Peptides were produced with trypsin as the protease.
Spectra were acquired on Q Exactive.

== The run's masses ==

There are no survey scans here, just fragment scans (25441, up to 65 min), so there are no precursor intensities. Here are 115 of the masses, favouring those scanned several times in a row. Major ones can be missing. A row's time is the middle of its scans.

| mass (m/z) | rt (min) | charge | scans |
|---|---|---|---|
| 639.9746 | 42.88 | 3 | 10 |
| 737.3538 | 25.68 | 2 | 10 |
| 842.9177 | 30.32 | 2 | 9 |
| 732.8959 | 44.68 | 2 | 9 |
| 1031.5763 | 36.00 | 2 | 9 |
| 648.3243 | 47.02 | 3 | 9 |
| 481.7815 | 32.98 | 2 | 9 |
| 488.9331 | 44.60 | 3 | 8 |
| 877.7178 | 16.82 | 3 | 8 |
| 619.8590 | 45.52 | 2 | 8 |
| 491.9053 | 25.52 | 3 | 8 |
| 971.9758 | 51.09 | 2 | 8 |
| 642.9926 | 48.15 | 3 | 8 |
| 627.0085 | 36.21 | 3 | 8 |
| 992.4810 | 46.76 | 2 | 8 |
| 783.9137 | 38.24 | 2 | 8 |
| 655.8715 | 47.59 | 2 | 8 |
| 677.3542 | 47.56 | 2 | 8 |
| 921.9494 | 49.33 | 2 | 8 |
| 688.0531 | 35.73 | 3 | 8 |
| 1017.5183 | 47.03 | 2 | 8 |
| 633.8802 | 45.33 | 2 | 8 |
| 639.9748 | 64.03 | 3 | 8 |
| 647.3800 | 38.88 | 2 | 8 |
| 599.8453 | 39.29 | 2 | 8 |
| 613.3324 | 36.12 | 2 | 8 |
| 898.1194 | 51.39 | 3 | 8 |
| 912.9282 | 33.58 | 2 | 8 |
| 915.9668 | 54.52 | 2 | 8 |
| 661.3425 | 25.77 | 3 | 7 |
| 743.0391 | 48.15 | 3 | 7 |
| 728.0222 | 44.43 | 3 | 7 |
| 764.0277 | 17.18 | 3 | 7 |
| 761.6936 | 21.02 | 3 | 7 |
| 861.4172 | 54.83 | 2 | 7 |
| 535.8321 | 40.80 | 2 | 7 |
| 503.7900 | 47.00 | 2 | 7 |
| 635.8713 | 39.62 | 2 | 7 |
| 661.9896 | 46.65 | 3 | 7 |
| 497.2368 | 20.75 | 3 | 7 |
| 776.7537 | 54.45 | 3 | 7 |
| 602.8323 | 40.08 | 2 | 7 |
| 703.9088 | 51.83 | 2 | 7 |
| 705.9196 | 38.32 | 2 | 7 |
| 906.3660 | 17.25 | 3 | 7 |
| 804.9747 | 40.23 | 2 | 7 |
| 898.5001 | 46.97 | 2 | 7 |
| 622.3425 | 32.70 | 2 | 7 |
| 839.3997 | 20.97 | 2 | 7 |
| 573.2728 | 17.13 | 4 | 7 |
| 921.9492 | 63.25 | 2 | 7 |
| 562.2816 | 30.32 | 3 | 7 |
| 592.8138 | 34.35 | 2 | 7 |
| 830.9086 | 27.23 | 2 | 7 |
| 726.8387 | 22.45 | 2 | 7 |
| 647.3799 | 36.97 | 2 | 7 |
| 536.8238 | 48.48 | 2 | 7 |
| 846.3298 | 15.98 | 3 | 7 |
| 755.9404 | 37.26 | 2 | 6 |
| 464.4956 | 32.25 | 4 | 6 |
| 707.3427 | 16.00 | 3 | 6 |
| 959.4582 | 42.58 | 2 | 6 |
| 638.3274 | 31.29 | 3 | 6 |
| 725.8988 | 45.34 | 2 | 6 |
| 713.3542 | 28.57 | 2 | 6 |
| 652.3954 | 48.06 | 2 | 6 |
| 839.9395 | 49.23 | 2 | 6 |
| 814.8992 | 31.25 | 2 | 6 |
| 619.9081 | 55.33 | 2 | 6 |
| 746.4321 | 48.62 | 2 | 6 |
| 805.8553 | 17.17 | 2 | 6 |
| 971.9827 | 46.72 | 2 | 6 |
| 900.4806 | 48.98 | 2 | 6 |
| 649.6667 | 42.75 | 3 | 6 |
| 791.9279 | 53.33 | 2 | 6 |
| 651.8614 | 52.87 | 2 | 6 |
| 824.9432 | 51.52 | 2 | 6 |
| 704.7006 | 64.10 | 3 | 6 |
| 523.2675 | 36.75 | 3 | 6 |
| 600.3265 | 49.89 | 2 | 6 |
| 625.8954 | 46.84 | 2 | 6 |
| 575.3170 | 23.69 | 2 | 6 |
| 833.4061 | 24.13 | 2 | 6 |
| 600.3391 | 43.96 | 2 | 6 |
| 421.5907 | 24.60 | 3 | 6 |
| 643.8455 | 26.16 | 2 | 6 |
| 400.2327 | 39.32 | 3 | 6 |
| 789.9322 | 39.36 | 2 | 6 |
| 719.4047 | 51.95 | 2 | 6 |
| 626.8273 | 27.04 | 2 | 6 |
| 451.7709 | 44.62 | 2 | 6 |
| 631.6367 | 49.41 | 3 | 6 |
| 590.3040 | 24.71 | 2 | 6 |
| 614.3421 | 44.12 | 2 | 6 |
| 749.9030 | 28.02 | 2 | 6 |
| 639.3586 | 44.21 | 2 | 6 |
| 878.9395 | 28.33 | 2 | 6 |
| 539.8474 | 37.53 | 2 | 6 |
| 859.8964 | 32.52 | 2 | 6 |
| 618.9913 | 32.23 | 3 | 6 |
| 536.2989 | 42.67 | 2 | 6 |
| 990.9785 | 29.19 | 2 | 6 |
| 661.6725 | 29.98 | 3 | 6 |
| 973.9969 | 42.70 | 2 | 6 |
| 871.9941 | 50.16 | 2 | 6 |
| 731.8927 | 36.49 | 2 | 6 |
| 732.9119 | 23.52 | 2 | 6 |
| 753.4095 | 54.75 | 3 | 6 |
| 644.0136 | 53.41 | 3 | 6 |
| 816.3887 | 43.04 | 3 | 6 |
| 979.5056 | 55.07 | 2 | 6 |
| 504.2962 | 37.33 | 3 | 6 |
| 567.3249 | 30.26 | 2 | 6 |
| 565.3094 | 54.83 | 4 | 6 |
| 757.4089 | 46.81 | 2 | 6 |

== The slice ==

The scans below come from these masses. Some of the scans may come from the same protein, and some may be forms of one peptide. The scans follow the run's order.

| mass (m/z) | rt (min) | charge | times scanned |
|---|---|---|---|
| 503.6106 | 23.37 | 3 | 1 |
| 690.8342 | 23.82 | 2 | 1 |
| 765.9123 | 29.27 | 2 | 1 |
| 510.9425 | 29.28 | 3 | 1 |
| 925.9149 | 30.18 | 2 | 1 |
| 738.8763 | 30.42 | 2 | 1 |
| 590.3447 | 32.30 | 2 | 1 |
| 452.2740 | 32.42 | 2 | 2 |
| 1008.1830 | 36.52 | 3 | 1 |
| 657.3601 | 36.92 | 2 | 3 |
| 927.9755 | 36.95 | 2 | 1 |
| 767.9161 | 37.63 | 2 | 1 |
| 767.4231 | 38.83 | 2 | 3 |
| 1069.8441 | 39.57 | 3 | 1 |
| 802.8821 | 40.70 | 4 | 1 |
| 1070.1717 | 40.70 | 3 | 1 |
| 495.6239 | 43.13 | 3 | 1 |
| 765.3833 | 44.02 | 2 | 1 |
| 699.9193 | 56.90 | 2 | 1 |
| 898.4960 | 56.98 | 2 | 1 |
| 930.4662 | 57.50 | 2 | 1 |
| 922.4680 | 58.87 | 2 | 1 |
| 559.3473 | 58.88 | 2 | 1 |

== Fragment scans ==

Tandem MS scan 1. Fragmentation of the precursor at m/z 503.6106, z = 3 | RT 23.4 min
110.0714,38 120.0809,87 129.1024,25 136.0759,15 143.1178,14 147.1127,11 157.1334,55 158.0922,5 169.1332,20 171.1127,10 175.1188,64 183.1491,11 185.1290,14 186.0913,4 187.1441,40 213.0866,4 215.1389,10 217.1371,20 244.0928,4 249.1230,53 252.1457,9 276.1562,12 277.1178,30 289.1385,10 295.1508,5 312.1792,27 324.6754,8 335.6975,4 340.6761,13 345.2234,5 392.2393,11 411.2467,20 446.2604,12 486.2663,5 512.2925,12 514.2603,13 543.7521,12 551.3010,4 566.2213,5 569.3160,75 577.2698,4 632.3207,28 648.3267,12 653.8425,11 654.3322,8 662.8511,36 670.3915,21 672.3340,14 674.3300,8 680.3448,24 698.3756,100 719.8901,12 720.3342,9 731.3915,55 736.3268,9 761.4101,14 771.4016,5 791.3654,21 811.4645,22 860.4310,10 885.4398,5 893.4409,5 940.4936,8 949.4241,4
Best match: ALLRDEIEGTVHR
Conf.: 0.99
Fragment assignments:
698.3756  b6
569.3160  y5
175.1188  y1
157.1334  a2
110.0714  imm(H)
662.8511  y11++
312.1792  y2
680.3448  y6-H2O
811.4645  b7
670.3915  a6
411.2467  y3
185.1290  b2
340.6761  y6-H2O++
514.2603  int. LRDE
276.1562  y5-H2O++
512.2925  y4
653.8425  y11-H2O++
654.3322  y11-NH3++
158.0922  y1-NH3
295.1508  y2-NH3
551.3010  y5-H2O

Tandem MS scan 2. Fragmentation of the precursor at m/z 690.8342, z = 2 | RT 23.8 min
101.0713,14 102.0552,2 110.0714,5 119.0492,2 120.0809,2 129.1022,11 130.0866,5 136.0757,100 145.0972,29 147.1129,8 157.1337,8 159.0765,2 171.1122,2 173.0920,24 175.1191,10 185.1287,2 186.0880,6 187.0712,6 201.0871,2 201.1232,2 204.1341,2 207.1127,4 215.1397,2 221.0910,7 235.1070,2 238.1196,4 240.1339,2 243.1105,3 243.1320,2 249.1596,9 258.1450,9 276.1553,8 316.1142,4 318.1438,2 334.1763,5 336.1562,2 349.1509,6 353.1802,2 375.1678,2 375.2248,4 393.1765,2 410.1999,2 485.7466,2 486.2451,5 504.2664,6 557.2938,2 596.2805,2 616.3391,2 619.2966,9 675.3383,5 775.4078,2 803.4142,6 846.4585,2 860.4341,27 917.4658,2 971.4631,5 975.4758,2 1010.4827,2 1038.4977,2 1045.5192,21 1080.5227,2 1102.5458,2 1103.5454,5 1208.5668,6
Best match: TAYGQGLADEVEK
Conf.: 0.99
Fragment assignments:
136.0757  imm(Y)
145.0972  a2
860.4341  y8
173.0920  b2
1045.5192  y10
101.0713  imm(Q)
129.1022  y1-H2O
619.2966  y5
258.1450  y2-H2O
147.1129  y1
157.1337  int. LA-CO
276.1553  y2
221.0910  int. YG
803.4142  y7
349.1509  int. YGQ
504.2664  y4
187.0712  int. AD
186.0880  int. GQ
130.0866  y1-NH3
971.4631  y9-NH3
375.2248  y3
207.1127  int. AY-CO
316.1142  int. ADE
243.1105  int. GQG
336.1562  b3
159.0765  int. AD-CO
596.2805  y11-NH3++
171.1122  int. GL
485.7466  y9-H2O++
318.1438  b3-H2O
235.1070  int. AY
185.1287  int. LA
102.0552  imm(E)
375.1678  b4-H2O
393.1765  b4

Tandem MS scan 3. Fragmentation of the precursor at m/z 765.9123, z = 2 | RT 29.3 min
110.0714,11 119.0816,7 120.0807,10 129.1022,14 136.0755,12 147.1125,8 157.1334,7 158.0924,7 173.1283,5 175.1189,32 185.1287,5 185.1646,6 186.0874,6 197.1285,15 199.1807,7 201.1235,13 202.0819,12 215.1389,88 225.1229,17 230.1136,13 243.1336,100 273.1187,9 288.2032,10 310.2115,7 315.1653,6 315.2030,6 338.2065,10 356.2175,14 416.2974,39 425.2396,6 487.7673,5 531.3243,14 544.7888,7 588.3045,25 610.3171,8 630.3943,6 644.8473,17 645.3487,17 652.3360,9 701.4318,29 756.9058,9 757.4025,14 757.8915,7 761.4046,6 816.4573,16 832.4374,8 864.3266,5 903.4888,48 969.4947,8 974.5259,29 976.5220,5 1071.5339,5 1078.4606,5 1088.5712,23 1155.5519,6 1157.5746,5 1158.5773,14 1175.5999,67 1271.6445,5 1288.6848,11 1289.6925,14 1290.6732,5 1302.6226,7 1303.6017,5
Best match: ELISNASDAVDKLR
Conf.: 0.99
Fragment assignments:
243.1336  b2
215.1389  a2
1175.5999  y11
903.4888  y8
416.2974  y3
175.1189  y1
974.5259  y9
701.4318  y6
588.3045  y11++
1088.5712  y10
645.3487  y12++ isotope
225.1229  b2-H2O
644.8473  y12++
816.4573  y7
531.3243  y4
757.4025  prec-NH3++
1158.5773  y11-NH3
1289.6925  y12 isotope
356.2175  b3
201.1235  int. IS
202.0819  int. SN
1288.6848  y12
288.2032  y2
338.2065  b3-H2O
273.1187  int. SNA
756.9058  prec-H2O++
610.3171  b6-H2O
158.0924  y1-NH3
544.7888  y10++
425.2396  b4-H2O
630.3943  y5
186.0874  int. NA
315.1653  int. ISN
173.1283  int. IS-CO
487.7673  y9++
1071.5339  y10-NH3

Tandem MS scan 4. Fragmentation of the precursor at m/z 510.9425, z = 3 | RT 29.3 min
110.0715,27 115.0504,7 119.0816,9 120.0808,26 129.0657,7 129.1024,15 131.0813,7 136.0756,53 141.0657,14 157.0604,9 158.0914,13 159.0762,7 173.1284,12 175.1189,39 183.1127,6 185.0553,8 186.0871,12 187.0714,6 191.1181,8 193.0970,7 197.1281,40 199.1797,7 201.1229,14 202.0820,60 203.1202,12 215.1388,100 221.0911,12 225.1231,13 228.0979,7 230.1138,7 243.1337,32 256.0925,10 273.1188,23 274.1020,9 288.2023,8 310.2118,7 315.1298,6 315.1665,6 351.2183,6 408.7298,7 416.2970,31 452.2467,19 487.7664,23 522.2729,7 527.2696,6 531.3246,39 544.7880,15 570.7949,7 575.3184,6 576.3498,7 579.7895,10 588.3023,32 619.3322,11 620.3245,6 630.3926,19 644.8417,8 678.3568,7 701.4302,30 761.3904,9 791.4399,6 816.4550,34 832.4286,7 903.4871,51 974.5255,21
Same neutral mass as scan 3, in a different charge state and at about the same time. The peaks in common include scan 3's y6, y7, y8, y9, y9++, y10++, y11++ and y12++.
Best match: ELISNASDAVDKLR
Conf.: 0.99
Fragment assignments:
215.1388  a2
202.0820  int. SN
903.4871  y8
175.1189  y1
531.3246  y4
816.4550  y7
243.1337  b2
588.3023  y11++
416.2970  y3
701.4302  y6
487.7664  y9++
273.1188  int. SNA
974.5255  y9
630.3926  y5
452.2467  y8++
544.7880  y10++
201.1229  int. IS
141.0657  int. AS-H2O
225.1231  b2-H2O
158.0914  y1-NH3
173.1284  int. IS-CO
186.0871  int. NA
579.7895  y11-NH3++
256.0925  int. ASD-H2O
274.1020  int. ASD
644.8417  y12++
288.2023  y2
159.0762  int. AS
408.7298  y7++
131.0813  int. AS-CO
351.2183  y6++
187.0714  int. DA
183.1127  int. IS-H2O
315.1665  int. ISN

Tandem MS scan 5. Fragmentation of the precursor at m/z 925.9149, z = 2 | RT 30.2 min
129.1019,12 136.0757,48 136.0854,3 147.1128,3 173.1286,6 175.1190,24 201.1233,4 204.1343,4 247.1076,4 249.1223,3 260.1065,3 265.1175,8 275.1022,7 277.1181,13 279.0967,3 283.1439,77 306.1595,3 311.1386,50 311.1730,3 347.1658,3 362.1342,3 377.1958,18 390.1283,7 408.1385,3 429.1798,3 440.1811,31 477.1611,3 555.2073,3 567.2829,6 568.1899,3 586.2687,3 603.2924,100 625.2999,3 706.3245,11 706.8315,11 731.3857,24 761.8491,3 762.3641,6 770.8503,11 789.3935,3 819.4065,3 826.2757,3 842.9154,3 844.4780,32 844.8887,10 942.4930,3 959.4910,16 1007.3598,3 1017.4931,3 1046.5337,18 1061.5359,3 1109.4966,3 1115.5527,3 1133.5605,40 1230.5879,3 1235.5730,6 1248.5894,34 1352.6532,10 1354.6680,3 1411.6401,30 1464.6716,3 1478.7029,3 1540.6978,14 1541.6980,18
Best match: YFEYDSSDLKPEAMR
Conf.: 0.99
Fragment assignments:
603.2924  y5
283.1439  a2
311.1386  b2
136.0757  imm(Y)
1133.5605  y10
1248.5894  y11
844.4780  y7
440.1811  b3
1411.6401  y12
175.1190  y1
731.3857  y6
377.1958  y3
1046.5337  y9
1541.6980  y13 isotope
959.4910  y8
1540.6978  y13
277.1181  int. FE
706.8315  y12++ isotope
770.8503  y13++
706.3245  y12++
390.1283  int. EYD-H2O
567.2829  y10++
249.1223  int. FE-CO
586.2687  y5-NH3
408.1385  int. EYD
1007.3598  b8
306.1595  y2
555.2073  int. FEYD
761.8491  y13-H2O++
279.0967  int. YD
429.1798  int. PEAM
1230.5879  y11-H2O
1115.5527  y10-H2O

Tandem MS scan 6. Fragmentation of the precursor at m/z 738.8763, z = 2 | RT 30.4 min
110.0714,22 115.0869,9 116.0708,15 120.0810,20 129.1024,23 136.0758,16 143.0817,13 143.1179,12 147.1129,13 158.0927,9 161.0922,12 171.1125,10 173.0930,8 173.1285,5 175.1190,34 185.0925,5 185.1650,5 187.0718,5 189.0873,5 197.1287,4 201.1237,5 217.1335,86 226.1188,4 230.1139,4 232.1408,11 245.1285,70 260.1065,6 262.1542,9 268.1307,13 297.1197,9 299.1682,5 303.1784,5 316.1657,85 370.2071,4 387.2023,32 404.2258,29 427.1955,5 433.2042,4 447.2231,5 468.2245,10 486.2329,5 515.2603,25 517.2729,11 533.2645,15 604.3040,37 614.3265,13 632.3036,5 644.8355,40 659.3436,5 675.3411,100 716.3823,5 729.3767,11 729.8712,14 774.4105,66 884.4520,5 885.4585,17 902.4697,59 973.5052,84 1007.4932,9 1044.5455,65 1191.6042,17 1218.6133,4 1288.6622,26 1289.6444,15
Best match: STPFAAQVAAETAGR
Conf.: 0.99
Fragment assignments:
675.3411  y7
217.1335  int. PF-CO
316.1657  int. PFA
973.5052  y10
245.1285  int. PF
774.4105  y8
1044.5455  y11
902.4697  y9
644.8355  y13++
604.3040  y6
175.1190  y1
387.2023  y4-NH3
404.2258  y4
1288.6622  y13
515.2603  y5-H2O
120.0810  imm(F)
1191.6042  y12
533.2645  y5
729.8712  prec-H2O++
268.1307  b3-H2O
143.0817  int. AA
614.3265  int. PFAAQV
143.1179  int. VA-CO
161.0922  a2
232.1408  y2
171.1125  int. VA
158.0927  y1-NH3
115.0869  int. AA-CO
173.0930  int. TA
189.0873  b2
303.1784  y3
486.2329  b5-H2O
884.4520  y9-H2O
370.2071  int. AAQV
230.1139  int. TAG
433.2042  b4

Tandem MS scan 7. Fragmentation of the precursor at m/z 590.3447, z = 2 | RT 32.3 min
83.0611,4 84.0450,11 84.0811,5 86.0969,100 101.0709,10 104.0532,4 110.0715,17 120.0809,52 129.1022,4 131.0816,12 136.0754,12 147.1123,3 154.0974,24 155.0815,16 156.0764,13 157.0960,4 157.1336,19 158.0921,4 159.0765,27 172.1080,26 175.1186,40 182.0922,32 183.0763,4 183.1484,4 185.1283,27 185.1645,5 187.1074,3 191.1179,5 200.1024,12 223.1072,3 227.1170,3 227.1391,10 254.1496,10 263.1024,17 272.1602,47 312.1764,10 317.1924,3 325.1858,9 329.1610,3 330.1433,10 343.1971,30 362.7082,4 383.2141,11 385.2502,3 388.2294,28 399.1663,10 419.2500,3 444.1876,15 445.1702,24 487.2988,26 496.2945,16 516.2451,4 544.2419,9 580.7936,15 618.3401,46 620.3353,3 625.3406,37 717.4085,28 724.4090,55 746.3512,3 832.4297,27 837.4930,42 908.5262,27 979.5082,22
Best match: SALALVELAHR
Conf.: 0.99
Fragment assignments:
86.0969  imm(L/I)
724.4090  y6
272.1602  b3
837.4930  y7
175.1186  y1
625.3406  y5
343.1971  b4
159.0765  b2
185.1283  int. AL
908.5262  y8
157.1336  int. AL-CO
110.0715  imm(H)
496.2945  y4
131.0816  a2
383.2141  y3
84.0450  imm(E-H2O)
312.1764  y2
254.1496  b3-H2O
325.1858  b4-H2O
362.7082  y6++
158.0921  y1-NH3
419.2500  y7++

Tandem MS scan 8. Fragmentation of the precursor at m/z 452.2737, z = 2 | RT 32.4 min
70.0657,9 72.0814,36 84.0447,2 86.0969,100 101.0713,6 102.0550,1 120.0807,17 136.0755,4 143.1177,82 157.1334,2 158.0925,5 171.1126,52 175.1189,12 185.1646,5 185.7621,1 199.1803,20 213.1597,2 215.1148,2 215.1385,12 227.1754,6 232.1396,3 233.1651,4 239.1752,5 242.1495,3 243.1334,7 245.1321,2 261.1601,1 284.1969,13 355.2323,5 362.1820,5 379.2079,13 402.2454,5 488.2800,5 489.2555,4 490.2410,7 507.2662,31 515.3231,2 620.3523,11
Best match: AVLLQFGR
Conf.: 0.99
Fragment assignments:
86.0969  imm(L/I)
143.1177  a2
171.1126  b2
72.0814  imm(V)
507.2662  y4
199.1803  int. LL-CO
120.0807  imm(F)
284.1969  b3
379.2079  y3
175.1189  y1
620.3523  y5
490.2410  y4-NH3
101.0713  imm(Q)
227.1754  int. LL
185.1646  int. VL-CO
158.0925  y1-NH3
355.2323  int. LLQ
362.1820  y3-NH3
489.2555  y4-H2O
232.1396  y2
242.1495  int. LQ
215.1148  y2-NH3
84.0447  imm(Q-NH3)
213.1597  int. VL

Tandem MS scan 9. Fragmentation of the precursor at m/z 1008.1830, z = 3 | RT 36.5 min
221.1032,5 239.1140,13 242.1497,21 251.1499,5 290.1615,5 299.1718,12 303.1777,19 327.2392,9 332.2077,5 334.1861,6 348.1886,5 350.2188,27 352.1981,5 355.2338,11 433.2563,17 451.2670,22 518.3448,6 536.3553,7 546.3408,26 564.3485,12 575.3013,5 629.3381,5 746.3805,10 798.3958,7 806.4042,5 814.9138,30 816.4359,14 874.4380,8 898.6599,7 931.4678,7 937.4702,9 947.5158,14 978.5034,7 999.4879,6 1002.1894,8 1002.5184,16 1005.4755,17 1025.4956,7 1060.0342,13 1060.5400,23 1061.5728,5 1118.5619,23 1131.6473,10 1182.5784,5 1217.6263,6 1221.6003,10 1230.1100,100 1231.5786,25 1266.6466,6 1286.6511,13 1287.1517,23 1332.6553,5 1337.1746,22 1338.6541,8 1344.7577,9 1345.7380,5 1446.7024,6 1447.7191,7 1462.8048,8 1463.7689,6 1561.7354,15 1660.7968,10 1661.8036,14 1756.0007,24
Best match: VLHTLPQDYVIDNQEGVREPLGMSGVR
Conf.: 0.90
Fragment assignments:
1230.1100  y22++
814.9138  y15++
350.2188  b3
546.3408  b5-H2O
1287.1517  y23++ isotope
1060.5400  y19++ isotope
451.2670  b4
1337.1746  y24++
433.2563  b4-H2O
1002.5184  prec-NH3+++
816.4359  y8
1286.6511  y23++
239.1140  int. HT
1060.0342  y19++
564.3485  b5
746.3805  b13-NH3++
1221.6003  y22-NH3++
937.4702  y25+++
874.4380  b15-H2O++
1002.1894  prec-H2O+++
536.3553  a5
978.5034  y18++
334.1861  int. LHT-H2O
221.1032  int. HT-H2O
332.2077  b3-H2O
575.3013  b10-NH3++
806.4042  y15-NH3++
352.1981  int. LHT
251.1499  int. LH
629.3381  y12++

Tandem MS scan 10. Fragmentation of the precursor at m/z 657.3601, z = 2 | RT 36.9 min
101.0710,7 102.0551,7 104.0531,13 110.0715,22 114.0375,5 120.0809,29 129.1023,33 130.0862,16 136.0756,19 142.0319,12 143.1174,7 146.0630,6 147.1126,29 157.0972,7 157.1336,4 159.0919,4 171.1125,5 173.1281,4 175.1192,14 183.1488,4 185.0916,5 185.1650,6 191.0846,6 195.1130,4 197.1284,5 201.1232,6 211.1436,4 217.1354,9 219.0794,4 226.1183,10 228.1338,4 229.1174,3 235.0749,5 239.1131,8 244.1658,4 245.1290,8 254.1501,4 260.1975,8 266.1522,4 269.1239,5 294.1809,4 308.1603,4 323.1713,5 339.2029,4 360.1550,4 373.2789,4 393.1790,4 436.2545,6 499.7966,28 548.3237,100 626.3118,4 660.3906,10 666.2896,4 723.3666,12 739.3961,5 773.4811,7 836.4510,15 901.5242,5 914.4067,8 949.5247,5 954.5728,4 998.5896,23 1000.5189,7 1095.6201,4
Best match: M[+15.9949]APPQISAEILK
Conf.: 0.99
Fragment assignments:
548.3237  y10++
129.1023  y1-H2O
147.1126  y1
499.7966  y9++
998.5896  y9
130.0862  y1-NH3
104.0531  imm(M)
226.1183  int. PQ
660.3906  y6
260.1975  y2
773.4811  y7
101.0710  imm(Q)
102.0551  imm(E)
201.1232  int. IS
436.2545  int. PPQI
191.0846  a2
901.5242  y8
323.1713  int. PPQ
1095.6201  y10
626.3118  int. PQISAE
195.1130  int. PP
219.0794  b2
373.2789  y3
173.1281  int. IS-CO
339.2029  int. PQI

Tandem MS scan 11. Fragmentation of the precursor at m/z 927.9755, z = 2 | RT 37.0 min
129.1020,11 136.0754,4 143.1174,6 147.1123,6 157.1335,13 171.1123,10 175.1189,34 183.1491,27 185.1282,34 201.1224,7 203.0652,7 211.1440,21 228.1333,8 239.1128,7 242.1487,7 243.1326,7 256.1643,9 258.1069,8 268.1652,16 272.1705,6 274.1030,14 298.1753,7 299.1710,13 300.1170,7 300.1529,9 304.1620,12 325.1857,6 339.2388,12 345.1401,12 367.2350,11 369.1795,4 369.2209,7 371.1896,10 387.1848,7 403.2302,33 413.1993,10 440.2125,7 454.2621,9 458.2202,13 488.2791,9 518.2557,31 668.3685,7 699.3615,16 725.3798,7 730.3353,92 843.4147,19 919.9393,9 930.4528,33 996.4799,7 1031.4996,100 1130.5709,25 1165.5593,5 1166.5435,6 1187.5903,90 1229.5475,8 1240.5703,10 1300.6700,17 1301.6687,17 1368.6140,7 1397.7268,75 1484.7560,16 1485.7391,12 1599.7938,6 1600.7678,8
Best match: LAADSPIGVTSLPDDVER
Conf.: 0.99
Fragment assignments:
1031.4996  y9
730.3353  y6
1187.5903  y11
1397.7268  y13
175.1189  y1
185.1282  b2
930.4528  y8
403.2302  y3
518.2557  y4
183.1491  int. PI-CO
1130.5709  y10
211.1440  int. PI
843.4147  y7
1300.6700  y12
1301.6687  y12 isotope
268.1652  int. PIG
1484.7560  y14
699.3615  y13++
274.1030  int. ADS
157.1335  a2
458.2202  b5
345.1401  int. AADS
304.1620  y2
367.2350  int. PIGV
413.1993  int. DSPI
371.1896  b4
171.1123  int. IG
256.1643  b3
258.1069  int. AAD
298.1753  int. SPI
440.2125  b5-H2O
668.3685  b7
203.0652  int. DS
300.1170  int. DSP
201.1224  int. VT
725.3798  b8
1599.7938  y15
143.1174  int. IG-CO

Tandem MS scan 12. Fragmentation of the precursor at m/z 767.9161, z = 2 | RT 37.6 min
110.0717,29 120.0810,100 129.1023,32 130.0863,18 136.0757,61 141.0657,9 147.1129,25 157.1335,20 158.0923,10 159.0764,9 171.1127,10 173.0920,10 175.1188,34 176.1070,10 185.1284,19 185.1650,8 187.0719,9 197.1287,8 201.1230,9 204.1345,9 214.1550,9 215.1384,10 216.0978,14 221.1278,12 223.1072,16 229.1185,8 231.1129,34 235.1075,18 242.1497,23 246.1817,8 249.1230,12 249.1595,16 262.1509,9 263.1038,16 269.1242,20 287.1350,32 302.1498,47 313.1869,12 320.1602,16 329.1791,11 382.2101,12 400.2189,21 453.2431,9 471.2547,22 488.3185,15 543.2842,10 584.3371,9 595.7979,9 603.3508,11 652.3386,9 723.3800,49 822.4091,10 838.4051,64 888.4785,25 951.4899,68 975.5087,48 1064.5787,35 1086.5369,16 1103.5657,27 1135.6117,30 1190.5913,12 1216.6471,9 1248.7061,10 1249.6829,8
Best match: ASQLAILN[+0.9840]ANYISR
Conf.: 0.99
Fragment assignments:
951.4899  y8
838.4051  y7
136.0757  imm(Y)
723.3800  y6
1064.5787  y9
175.1188  y1
287.1350  b3
1135.6117  y10
471.2547  b5
400.2189  b4
269.1242  b3-H2O
313.1869  int. QLA
382.2101  b4-H2O
329.1791  int. SQL
158.0923  y1-NH3
159.0764  b2
262.1509  y2
652.3386  y5
453.2431  b5-H2O
584.3371  b6
141.0657  b2-H2O

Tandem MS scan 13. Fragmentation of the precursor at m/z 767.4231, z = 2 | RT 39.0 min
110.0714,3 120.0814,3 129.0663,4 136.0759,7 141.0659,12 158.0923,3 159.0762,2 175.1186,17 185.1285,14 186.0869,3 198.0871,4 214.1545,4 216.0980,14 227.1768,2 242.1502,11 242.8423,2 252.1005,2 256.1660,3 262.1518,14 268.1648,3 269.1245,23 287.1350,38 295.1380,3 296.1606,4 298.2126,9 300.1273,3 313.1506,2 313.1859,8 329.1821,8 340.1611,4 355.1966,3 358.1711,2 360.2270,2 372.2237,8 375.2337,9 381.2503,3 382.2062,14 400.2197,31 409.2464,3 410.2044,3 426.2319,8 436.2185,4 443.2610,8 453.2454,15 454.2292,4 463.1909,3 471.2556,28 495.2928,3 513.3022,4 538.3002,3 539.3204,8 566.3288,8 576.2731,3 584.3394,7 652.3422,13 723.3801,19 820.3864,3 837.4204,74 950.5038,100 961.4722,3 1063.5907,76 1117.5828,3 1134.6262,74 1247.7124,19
Relative to scan 12, the neutral mass is about 0.99 Da lighter. The peaks in common include that scan's b3, b4, b5, b6, y1, y2, y5 and y6. Moved by the same mass: that scan's y7 to 837.4204, y8 to 950.5038, y9 to 1063.5907, y10 to 1134.6262.
Best match: ASQLAILNANYISR
Conf.: 0.99
Fragment assignments:
950.5038  y8
1063.5907  y9
837.4204  y7
1134.6262  y10
287.1350  b3
400.2197  b4
471.2556  b5
269.1245  b3-H2O
723.3801  y6
1247.7124  y11
175.1186  y1
453.2454  b5-H2O
262.1518  y2
382.2062  b4-H2O
216.0980  int. SQ
185.1285  int. LA
652.3422  y5
141.0659  b2-H2O
242.1502  int. QL
375.2337  y3
298.2126  int. LAI
372.2237  a4
443.2610  a5
329.1821  int. SQL
566.3288  b6-H2O
313.1859  int. QLA
584.3394  b6
136.0759  imm(Y)
214.1545  int. QL-CO
198.0871  int. SQ-H2O
454.2292  b5-NH3
158.0923  y1-NH3
186.0869  int. NA
820.3864  y7-NH3
410.2044  y7-H2O++
538.3002  y4
463.1909  int. NANY
159.0762  b2
227.1768  int. IL

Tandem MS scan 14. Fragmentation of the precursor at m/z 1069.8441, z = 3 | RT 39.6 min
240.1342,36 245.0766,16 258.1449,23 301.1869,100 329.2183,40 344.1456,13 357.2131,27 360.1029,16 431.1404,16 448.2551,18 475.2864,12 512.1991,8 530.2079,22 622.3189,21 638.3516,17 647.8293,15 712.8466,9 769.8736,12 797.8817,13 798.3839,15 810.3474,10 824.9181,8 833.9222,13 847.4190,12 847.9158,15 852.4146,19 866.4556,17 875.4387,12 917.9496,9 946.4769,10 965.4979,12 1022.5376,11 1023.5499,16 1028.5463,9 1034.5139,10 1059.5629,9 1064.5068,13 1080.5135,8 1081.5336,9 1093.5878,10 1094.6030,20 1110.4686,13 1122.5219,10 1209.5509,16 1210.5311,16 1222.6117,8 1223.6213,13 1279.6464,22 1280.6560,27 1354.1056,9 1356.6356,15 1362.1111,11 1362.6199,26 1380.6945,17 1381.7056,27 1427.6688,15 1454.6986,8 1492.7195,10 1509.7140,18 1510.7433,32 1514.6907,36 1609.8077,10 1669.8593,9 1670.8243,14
Best match: VTGVKPGFNQHEENGVSAFEDITESSFPGK
Conf.: 0.99
Fragment assignments:
301.1869  y3
329.2183  a4
240.1342  b3-H2O
1514.6907  y14
357.2131  b4
1362.6199  y25++ isotope
258.1449  b3
622.3189  y6
852.4146  y8
448.2551  y4
1209.5509  y11
245.0766  int. ED
847.9158  b16++ isotope
1356.6356  y12
798.3839  y15-H2O++
647.8293  b12++
1427.6688  y13
797.8817  b15++
1064.5068  b20++
965.4979  y9
847.4190  b16++
1362.1111  y25++
1028.5463  b10
917.9496  b18-NH3++
1080.5135  y10

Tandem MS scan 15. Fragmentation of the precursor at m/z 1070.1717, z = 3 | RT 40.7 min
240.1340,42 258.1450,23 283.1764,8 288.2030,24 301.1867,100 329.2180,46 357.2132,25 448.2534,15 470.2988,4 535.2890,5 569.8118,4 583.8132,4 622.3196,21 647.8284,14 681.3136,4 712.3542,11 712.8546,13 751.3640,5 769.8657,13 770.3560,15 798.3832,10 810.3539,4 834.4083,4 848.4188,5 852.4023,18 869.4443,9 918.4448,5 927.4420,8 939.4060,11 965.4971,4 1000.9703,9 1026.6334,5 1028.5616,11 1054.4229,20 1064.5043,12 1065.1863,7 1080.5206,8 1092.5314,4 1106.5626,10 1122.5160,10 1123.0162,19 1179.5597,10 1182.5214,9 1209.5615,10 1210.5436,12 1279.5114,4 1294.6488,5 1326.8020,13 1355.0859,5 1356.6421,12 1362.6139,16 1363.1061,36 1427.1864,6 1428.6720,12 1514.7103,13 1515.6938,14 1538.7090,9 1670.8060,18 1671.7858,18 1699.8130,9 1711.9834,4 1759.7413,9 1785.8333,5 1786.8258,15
Compared with scan 14, the neutral mass is about 0.98 Da heavier. Recurring here: that scan's y4, y6, y8, y9, y10, y11, y12 and y14. Moved by the same mass, divided by the ion's charge: that scan's b15++ to 798.3832, y25++ to 1362.6139.
Best match: VTGVKPGFNQHEEN[+0.9840]GVSAFEDITESSFPGK
Conf.: 0.99
Fragment assignments:
301.1867  y3
329.2180  a4
240.1340  b3-H2O
1363.1061  y25++ isotope
357.2132  b4
258.1450  b3
622.3196  y6
1123.0162  b21++ isotope
1670.8060  y16
852.4023  y8
1362.6139  y25++
448.2534  y4
647.8284  b12++
1514.7103  y14
769.8657  b14++
712.8546  b13++ isotope
1064.5043  prec-NH3+++
1356.6421  y12
712.3542  b13++
1028.5616  b10
1122.5160  b21++
798.3832  b15++
1209.5615  y11
1538.7090  b14
283.1764  b6-NH3++
1080.5206  y10
751.3640  y7
1785.8333  y17
1294.6488  b12
918.4448  b18-NH3++
535.2890  y5
965.4971  y9
681.3136  int. PGFNQH
834.4083  y8-H2O

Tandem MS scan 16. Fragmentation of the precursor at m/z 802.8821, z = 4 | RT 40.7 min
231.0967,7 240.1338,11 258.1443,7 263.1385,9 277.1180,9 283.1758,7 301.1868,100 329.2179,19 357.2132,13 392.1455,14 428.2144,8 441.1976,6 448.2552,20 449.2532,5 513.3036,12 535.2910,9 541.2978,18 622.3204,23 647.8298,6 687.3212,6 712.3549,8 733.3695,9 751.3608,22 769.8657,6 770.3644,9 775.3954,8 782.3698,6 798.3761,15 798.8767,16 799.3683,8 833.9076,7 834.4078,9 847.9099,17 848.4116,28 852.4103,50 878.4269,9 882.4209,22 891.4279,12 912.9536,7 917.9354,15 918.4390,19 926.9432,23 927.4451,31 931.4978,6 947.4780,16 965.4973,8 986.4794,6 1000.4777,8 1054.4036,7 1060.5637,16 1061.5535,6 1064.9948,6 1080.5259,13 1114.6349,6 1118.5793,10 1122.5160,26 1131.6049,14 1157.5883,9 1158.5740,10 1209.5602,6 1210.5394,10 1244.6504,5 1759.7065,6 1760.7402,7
The same neutral mass as scan 15, at another charge and at about the same time. The peaks in common include that scan's y4, y5, y6, y7, y8, y9, y10 and y11.
Best match: VTGVKPGFNQHEEN[+0.9840]GVSAFEDITESSFPGK
Conf.: 0.95
Fragment assignments:
301.1868  y3
852.4103  y8
927.4451  b18++ isotope
848.4116  b16++ isotope
1122.5160  b21++
926.9432  b18++
622.3204  y6
882.4209  b17-H2O++
751.3608  y7
448.2552  y4
329.2179  a4
918.4390  b18-NH3++
847.9099  b16++
798.8767  y15-NH3++
947.4780  y9-H2O
917.9354  b18-H2O++
798.3761  b15++
392.1455  int. FED
1080.5259  y10
357.2132  b4
891.4279  b17++
240.1338  b3-H2O
277.1180  int. FE
834.4078  y8-H2O
770.3644  b14++ isotope
535.2910  y5
1000.4777  b19++
965.4973  y9
712.3549  b13++
258.1443  b3
283.1758  y3-H2O
231.0967  int. TE
769.8657  b14++
1064.9948  b20++
1209.5602  y11
647.8298  b12++

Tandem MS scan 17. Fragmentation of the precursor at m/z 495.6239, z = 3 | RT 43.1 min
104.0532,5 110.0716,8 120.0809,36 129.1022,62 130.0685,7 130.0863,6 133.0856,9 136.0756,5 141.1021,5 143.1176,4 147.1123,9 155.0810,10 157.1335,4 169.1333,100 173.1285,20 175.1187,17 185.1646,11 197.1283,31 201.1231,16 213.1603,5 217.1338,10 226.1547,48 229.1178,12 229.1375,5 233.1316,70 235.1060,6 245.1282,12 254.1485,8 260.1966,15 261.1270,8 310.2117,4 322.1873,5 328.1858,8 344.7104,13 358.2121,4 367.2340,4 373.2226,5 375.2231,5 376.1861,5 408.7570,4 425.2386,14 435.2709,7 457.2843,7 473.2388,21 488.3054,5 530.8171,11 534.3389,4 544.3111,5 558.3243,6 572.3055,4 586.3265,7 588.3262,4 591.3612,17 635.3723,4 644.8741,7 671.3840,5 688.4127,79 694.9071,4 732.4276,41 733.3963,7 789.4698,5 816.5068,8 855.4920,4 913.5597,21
Best match: PVIDFPKPGVIFR
Conf.: 0.99
Fragment assignments:
169.1333  a2
688.4127  y6
226.1547  int. PK
120.0809  imm(F)
197.1283  b2
473.2388  int. IDFP
913.5597  y8
175.1187  y1
591.3612  y5
201.1231  int. ID-CO
425.2386  b4
344.7104  y6++
229.1178  int. ID
245.1282  int. FP
185.1646  int. VI-CO
530.8171  y9++
217.1338  int. FP-CO
155.0810  int. PG
328.1858  int. VID
254.1485  int. PGV
816.5068  y7
435.2709  y3
644.8741  y11++
457.2843  y8++
544.3111  a5
213.1603  int. VI
322.1873  y2
373.2226  int. FPK
671.3840  y6-NH3
376.1861  int. IDF
572.3055  b5
534.3389  y4
588.3262  y10++
310.2117  b3
367.2340  int. PGVI
408.7570  y7++

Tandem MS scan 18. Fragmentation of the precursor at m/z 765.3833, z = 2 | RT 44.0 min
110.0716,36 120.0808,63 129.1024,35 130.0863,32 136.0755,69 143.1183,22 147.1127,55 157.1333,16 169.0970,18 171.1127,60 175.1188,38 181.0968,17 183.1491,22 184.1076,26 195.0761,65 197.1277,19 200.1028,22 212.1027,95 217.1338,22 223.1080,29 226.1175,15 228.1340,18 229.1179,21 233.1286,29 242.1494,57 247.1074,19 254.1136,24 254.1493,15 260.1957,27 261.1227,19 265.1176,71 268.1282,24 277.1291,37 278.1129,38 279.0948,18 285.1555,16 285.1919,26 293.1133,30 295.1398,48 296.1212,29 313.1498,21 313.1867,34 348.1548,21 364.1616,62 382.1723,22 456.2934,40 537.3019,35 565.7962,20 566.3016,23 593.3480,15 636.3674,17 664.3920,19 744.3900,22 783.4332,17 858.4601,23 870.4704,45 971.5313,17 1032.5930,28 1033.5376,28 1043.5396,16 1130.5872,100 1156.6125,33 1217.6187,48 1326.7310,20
Best match: NPTSPYSFVNYLK
Conf.: 0.99
Fragment assignments:
1130.5872  y9
212.1027  b2
136.0755  imm(Y)
195.0761  b2-NH3
120.0808  imm(F)
147.1127  y1
295.1398  b3-H2O
1217.6187  y10
870.4704  y7
278.1129  int. NY
129.1024  y1-H2O
537.3019  y4
130.0863  y1-NH3
296.1212  b3-NH3
233.1286  int. PY-CO
1033.5376  y8
260.1957  y2
184.1076  a2
566.3016  y9++ isotope
382.1723  b4-H2O
313.1498  b3
348.1548  int. SPY
565.7962  y9++
261.1227  int. PY
783.4332  y6
636.3674  y5
285.1555  a3

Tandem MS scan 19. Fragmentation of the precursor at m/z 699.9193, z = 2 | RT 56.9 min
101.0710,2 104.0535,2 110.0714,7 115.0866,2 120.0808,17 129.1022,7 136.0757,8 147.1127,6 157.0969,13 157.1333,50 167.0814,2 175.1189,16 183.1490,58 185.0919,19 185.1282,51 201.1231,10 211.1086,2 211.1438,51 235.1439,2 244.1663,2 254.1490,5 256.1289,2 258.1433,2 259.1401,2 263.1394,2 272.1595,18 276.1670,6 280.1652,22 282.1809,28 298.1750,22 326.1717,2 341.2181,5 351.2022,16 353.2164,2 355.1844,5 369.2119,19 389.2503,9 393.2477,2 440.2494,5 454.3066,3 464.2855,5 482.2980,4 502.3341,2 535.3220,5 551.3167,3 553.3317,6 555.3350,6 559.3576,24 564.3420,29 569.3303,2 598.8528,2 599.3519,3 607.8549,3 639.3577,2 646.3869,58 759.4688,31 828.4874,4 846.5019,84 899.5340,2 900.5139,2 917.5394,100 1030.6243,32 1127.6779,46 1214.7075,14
Best match: ALSPLASLSGLLTR
Conf.: 0.99
Fragment assignments:
917.5394  y9
846.5019  y8
183.1490  int. PL-CO
646.3869  y6
185.1282  b2
211.1438  int. PL
157.1333  a2
1127.6779  y11
1030.6243  y10
759.4688  y7
564.3420  y11++
282.1809  int. PLA
559.3576  y5
298.1750  int. LSP
280.1652  int. LSP-H2O
185.0919  int. SP
369.2119  b4
272.1595  b3
175.1189  y1
351.2022  b4-H2O
1214.7075  y12
157.0969  int. SP-CO
201.1231  int. LS
389.2503  y3
555.3350  y11-H2O++
276.1670  y2
553.3317  b6
464.2855  b5-H2O
341.2181  a4
535.3220  b6-H2O
254.1490  b3-H2O
482.2980  b5
828.4874  y8-H2O
607.8549  y12++
599.3519  y12-H2O++ isotope
598.8528  y12-H2O++
899.5340  y9-H2O
167.0814  int. SP-H2O
502.3341  y4
259.1401  y2-NH3
244.1663  a3
569.3303  int. PLASLS
258.1433  int. LSG
900.5139  y9-NH3

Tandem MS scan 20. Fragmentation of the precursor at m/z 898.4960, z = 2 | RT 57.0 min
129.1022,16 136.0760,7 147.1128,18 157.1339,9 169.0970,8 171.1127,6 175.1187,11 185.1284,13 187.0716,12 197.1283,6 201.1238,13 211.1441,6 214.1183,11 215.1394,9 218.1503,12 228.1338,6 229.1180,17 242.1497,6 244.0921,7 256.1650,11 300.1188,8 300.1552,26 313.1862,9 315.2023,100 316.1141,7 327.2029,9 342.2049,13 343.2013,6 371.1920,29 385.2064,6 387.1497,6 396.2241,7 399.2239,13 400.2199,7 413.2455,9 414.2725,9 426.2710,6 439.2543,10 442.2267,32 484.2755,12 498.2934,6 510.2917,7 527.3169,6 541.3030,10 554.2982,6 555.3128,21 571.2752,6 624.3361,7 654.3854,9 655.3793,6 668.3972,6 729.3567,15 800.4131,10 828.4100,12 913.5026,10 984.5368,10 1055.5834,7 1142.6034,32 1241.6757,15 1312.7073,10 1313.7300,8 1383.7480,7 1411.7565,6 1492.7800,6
Best match: LDIAAAVSAALADEAVPAK
Conf.: 0.99
Fragment assignments:
315.2023  y3
1142.6034  y12
371.1920  int. DIAA
300.1552  int. DIA
555.3128  b6
147.1128  y1
229.1180  b2
129.1022  y1-H2O
1241.6757  y13
185.1284  int. IA
342.2049  b3
201.1238  a2
187.0716  int. AD
484.2755  b5
218.1503  y2
214.1183  int. AAA
256.1650  int. IAA
913.5026  y9
800.4131  y8
984.5368  y10
1312.7073  y14
327.2029  int. IAAA
413.2455  b4
313.1862  int. AAAV
654.3854  b7
157.1339  int. IA-CO
414.2725  y4
169.0970  int. PA
1055.5834  y11
316.1141  int. ADE
1383.7480  y15
387.1497  int. ADEA
242.1497  int. AAV
171.1127  int. AV
527.3169  a6
197.1283  int. VP

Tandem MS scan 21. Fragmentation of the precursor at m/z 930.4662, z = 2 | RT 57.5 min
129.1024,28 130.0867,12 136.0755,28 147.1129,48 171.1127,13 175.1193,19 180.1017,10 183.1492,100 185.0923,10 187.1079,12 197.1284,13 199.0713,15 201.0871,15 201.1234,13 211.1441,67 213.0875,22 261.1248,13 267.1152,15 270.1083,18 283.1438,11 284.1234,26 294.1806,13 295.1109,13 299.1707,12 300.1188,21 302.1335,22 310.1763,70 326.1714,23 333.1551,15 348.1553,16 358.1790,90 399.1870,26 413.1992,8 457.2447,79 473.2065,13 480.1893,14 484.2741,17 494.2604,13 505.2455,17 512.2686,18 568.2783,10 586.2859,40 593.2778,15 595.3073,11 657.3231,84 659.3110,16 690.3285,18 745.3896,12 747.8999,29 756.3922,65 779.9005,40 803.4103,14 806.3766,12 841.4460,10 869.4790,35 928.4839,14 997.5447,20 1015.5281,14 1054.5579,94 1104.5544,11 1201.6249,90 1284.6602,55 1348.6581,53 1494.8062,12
Best match: VSDPIM[+15.9949]FGQIVAEFYK
Conf.: 0.99
Fragment assignments:
183.1492  int. PI-CO
1054.5579  y9
358.1790  int. PIM[+15.9949]
1201.6249  y10
657.3231  y5
457.2447  y3
310.1763  y2
211.1441  int. PI
756.3922  y6
1284.6602  y11-CH4SO
1348.6581  y11
147.1129  y1
779.9005  y13++
586.2859  y4
869.4790  y7
747.8999  y13-CH4SO++
129.1024  y1-H2O
136.0755  imm(Y)
399.1870  b4
284.1234  b3-H2O
326.1714  int. DPI
302.1335  b3
213.0875  int. DP
300.1188  int. SDP
997.5447  y8
690.3285  int. PIM[+15.9949]FGQ
512.2686  b5
484.2741  a5
505.2455  int. PIM[+15.9949]F
348.1553  int. AEF
659.3110  b6
201.0871  int. AE
267.1152  int. M[+15.9949]F-CO
333.1551  int. FGQ
480.1893  int. M[+15.9949]FGQ
295.1109  int. M[+15.9949]F
261.1248  int. IM[+15.9949]
494.2604  b5-H2O
473.2065  int. DPIM[+15.9949]
171.1127  int. VA
806.3766  b7
187.1079  b2
130.0867  y1-NH3
1494.8062  y13-CH4SO
299.1707  int. GQI
595.3073  b6-CH4SO
1104.5544  b10
185.0923  int. DP-CO
568.2783  y4-H2O

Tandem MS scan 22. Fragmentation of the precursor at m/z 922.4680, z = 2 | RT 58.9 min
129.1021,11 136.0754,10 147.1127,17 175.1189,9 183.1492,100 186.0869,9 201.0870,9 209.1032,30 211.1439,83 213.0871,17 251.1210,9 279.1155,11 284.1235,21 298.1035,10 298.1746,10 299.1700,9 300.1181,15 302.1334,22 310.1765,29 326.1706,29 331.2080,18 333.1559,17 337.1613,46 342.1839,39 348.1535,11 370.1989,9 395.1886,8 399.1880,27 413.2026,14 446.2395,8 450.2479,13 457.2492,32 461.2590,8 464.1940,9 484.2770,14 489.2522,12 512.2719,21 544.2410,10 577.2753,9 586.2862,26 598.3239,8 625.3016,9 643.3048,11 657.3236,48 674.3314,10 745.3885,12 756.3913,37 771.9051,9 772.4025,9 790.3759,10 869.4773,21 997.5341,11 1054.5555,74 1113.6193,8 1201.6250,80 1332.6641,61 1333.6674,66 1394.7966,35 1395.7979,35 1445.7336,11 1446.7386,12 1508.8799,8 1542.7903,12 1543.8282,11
Compared with scan 21, this peptide measures about 16.00 Da lighter. Recurring here: scan 21's y3, y4, y5, y6, y7, y8, y9 and y10. Shifted by that mass, divided by the ion's charge: scan 21's b6 to 643.3048, b7 to 790.3759, y11 to 1332.6641, y13++ to 771.9051.
Best match: VSDPIMFGQIVAEFYK
Conf.: 0.99
Fragment assignments:
183.1492  int. PI-CO
211.1439  int. PI
1201.6250  y10
1054.5555  y9
1333.6674  y11 isotope
1332.6641  y11
657.3236  y5
342.1839  int. PIM
756.3913  y6
457.2492  y3
326.1706  int. DPI
310.1765  y2
399.1880  b4
586.2862  y4
302.1334  b3
512.2719  b5
869.4773  y7
284.1235  b3-H2O
213.0871  int. DP
147.1127  y1
333.1559  int. FGQ
300.1181  int. SDP
484.2770  a5
413.2026  int. SDPI
1542.7903  y13
489.2522  int. PIMF
1446.7386  y12 isotope
129.1021  y1-H2O
279.1155  int. MF
643.3048  b6
348.1535  int. AEF
1445.7336  y12
997.5341  y8
674.3314  int. PIMFGQ
136.0754  imm(Y)
790.3759  b7
251.1210  int. MF-CO
772.4025  y13++ isotope
464.1940  int. MFGQ
299.1700  int. GQI
201.0870  int. AE
186.0869  int. GQ
771.9051  y13++
625.3016  b6-H2O
446.2395  int. FGQI

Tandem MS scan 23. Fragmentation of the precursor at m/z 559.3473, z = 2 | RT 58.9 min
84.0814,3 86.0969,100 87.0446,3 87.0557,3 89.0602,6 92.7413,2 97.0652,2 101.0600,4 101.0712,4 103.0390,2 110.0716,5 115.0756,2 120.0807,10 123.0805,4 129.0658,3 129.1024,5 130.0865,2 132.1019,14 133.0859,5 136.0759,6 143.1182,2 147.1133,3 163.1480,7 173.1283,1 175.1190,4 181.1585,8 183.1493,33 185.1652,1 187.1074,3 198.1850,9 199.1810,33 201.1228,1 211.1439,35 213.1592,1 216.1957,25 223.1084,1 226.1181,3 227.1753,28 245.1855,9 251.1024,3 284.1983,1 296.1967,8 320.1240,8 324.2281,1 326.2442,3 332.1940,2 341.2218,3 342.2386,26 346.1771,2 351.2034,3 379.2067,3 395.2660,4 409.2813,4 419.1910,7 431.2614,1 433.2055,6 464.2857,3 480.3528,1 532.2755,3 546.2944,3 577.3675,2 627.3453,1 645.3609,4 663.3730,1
Best match: LIVSYSIPLL
Conf.: 0.98
Fragment assignments:
86.0969  imm(L/I)
211.1439  int. IP
199.1810  a2
183.1493  int. IP-CO
227.1753  b2
342.2386  y3
132.1019  y1
245.1855  y2
136.0759  imm(Y)
645.3609  b6-H2O
395.2660  b4-H2O
326.2442  b3
187.1074  int. VS
251.1024  int. SY
324.2281  y3-H2O
185.1652  int. IV-CO
173.1283  int. SI-CO
663.3730  b6
201.1228  int. SI
213.1592  int. IV
223.1084  int. SY-CO

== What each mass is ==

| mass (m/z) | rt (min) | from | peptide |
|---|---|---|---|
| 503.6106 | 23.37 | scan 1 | ALLRDEIEGTVHR |
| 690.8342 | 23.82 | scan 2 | TAYGQGLADEVEK |
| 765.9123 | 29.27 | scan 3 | ELISNASDAVDKLR |
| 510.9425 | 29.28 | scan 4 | ELISNASDAVDKLR |
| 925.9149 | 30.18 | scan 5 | YFEYDSSDLKPEAMR |
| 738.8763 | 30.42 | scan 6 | STPFAAQVAAETAGR |
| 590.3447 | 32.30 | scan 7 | SALALVELAHR |
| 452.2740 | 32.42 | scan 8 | AVLLQFGR |
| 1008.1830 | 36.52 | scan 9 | VLHTLPQDYVIDNQEGVREPLGMSGVR |
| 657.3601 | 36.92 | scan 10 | M[+15.9949]APPQISAEILK |
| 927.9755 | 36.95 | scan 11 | LAADSPIGVTSLPDDVER |
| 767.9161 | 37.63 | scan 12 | ASQLAILN[+0.9840]ANYISR |
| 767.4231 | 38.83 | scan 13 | ASQLAILNANYISR |
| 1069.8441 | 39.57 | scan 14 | VTGVKPGFNQHEENGVSAFEDITESSFPGK |
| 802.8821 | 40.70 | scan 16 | VTGVKPGFNQHEEN[+0.9840]GVSAFEDITESSFPGK |
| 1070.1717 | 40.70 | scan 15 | VTGVKPGFNQHEEN[+0.9840]GVSAFEDITESSFPGK |
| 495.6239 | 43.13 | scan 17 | PVIDFPKPGVIFR |
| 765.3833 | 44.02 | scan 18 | NPTSPYSFVNYLK |
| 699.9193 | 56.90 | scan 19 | ALSPLASLSGLLTR |
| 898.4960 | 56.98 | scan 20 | LDIAAAVSAALADEAVPAK |
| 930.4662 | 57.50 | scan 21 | VSDPIM[+15.9949]FGQIVAEFYK |
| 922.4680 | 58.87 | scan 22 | VSDPIMFGQIVAEFYK |
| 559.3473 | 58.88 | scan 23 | LIVSYSIPLL |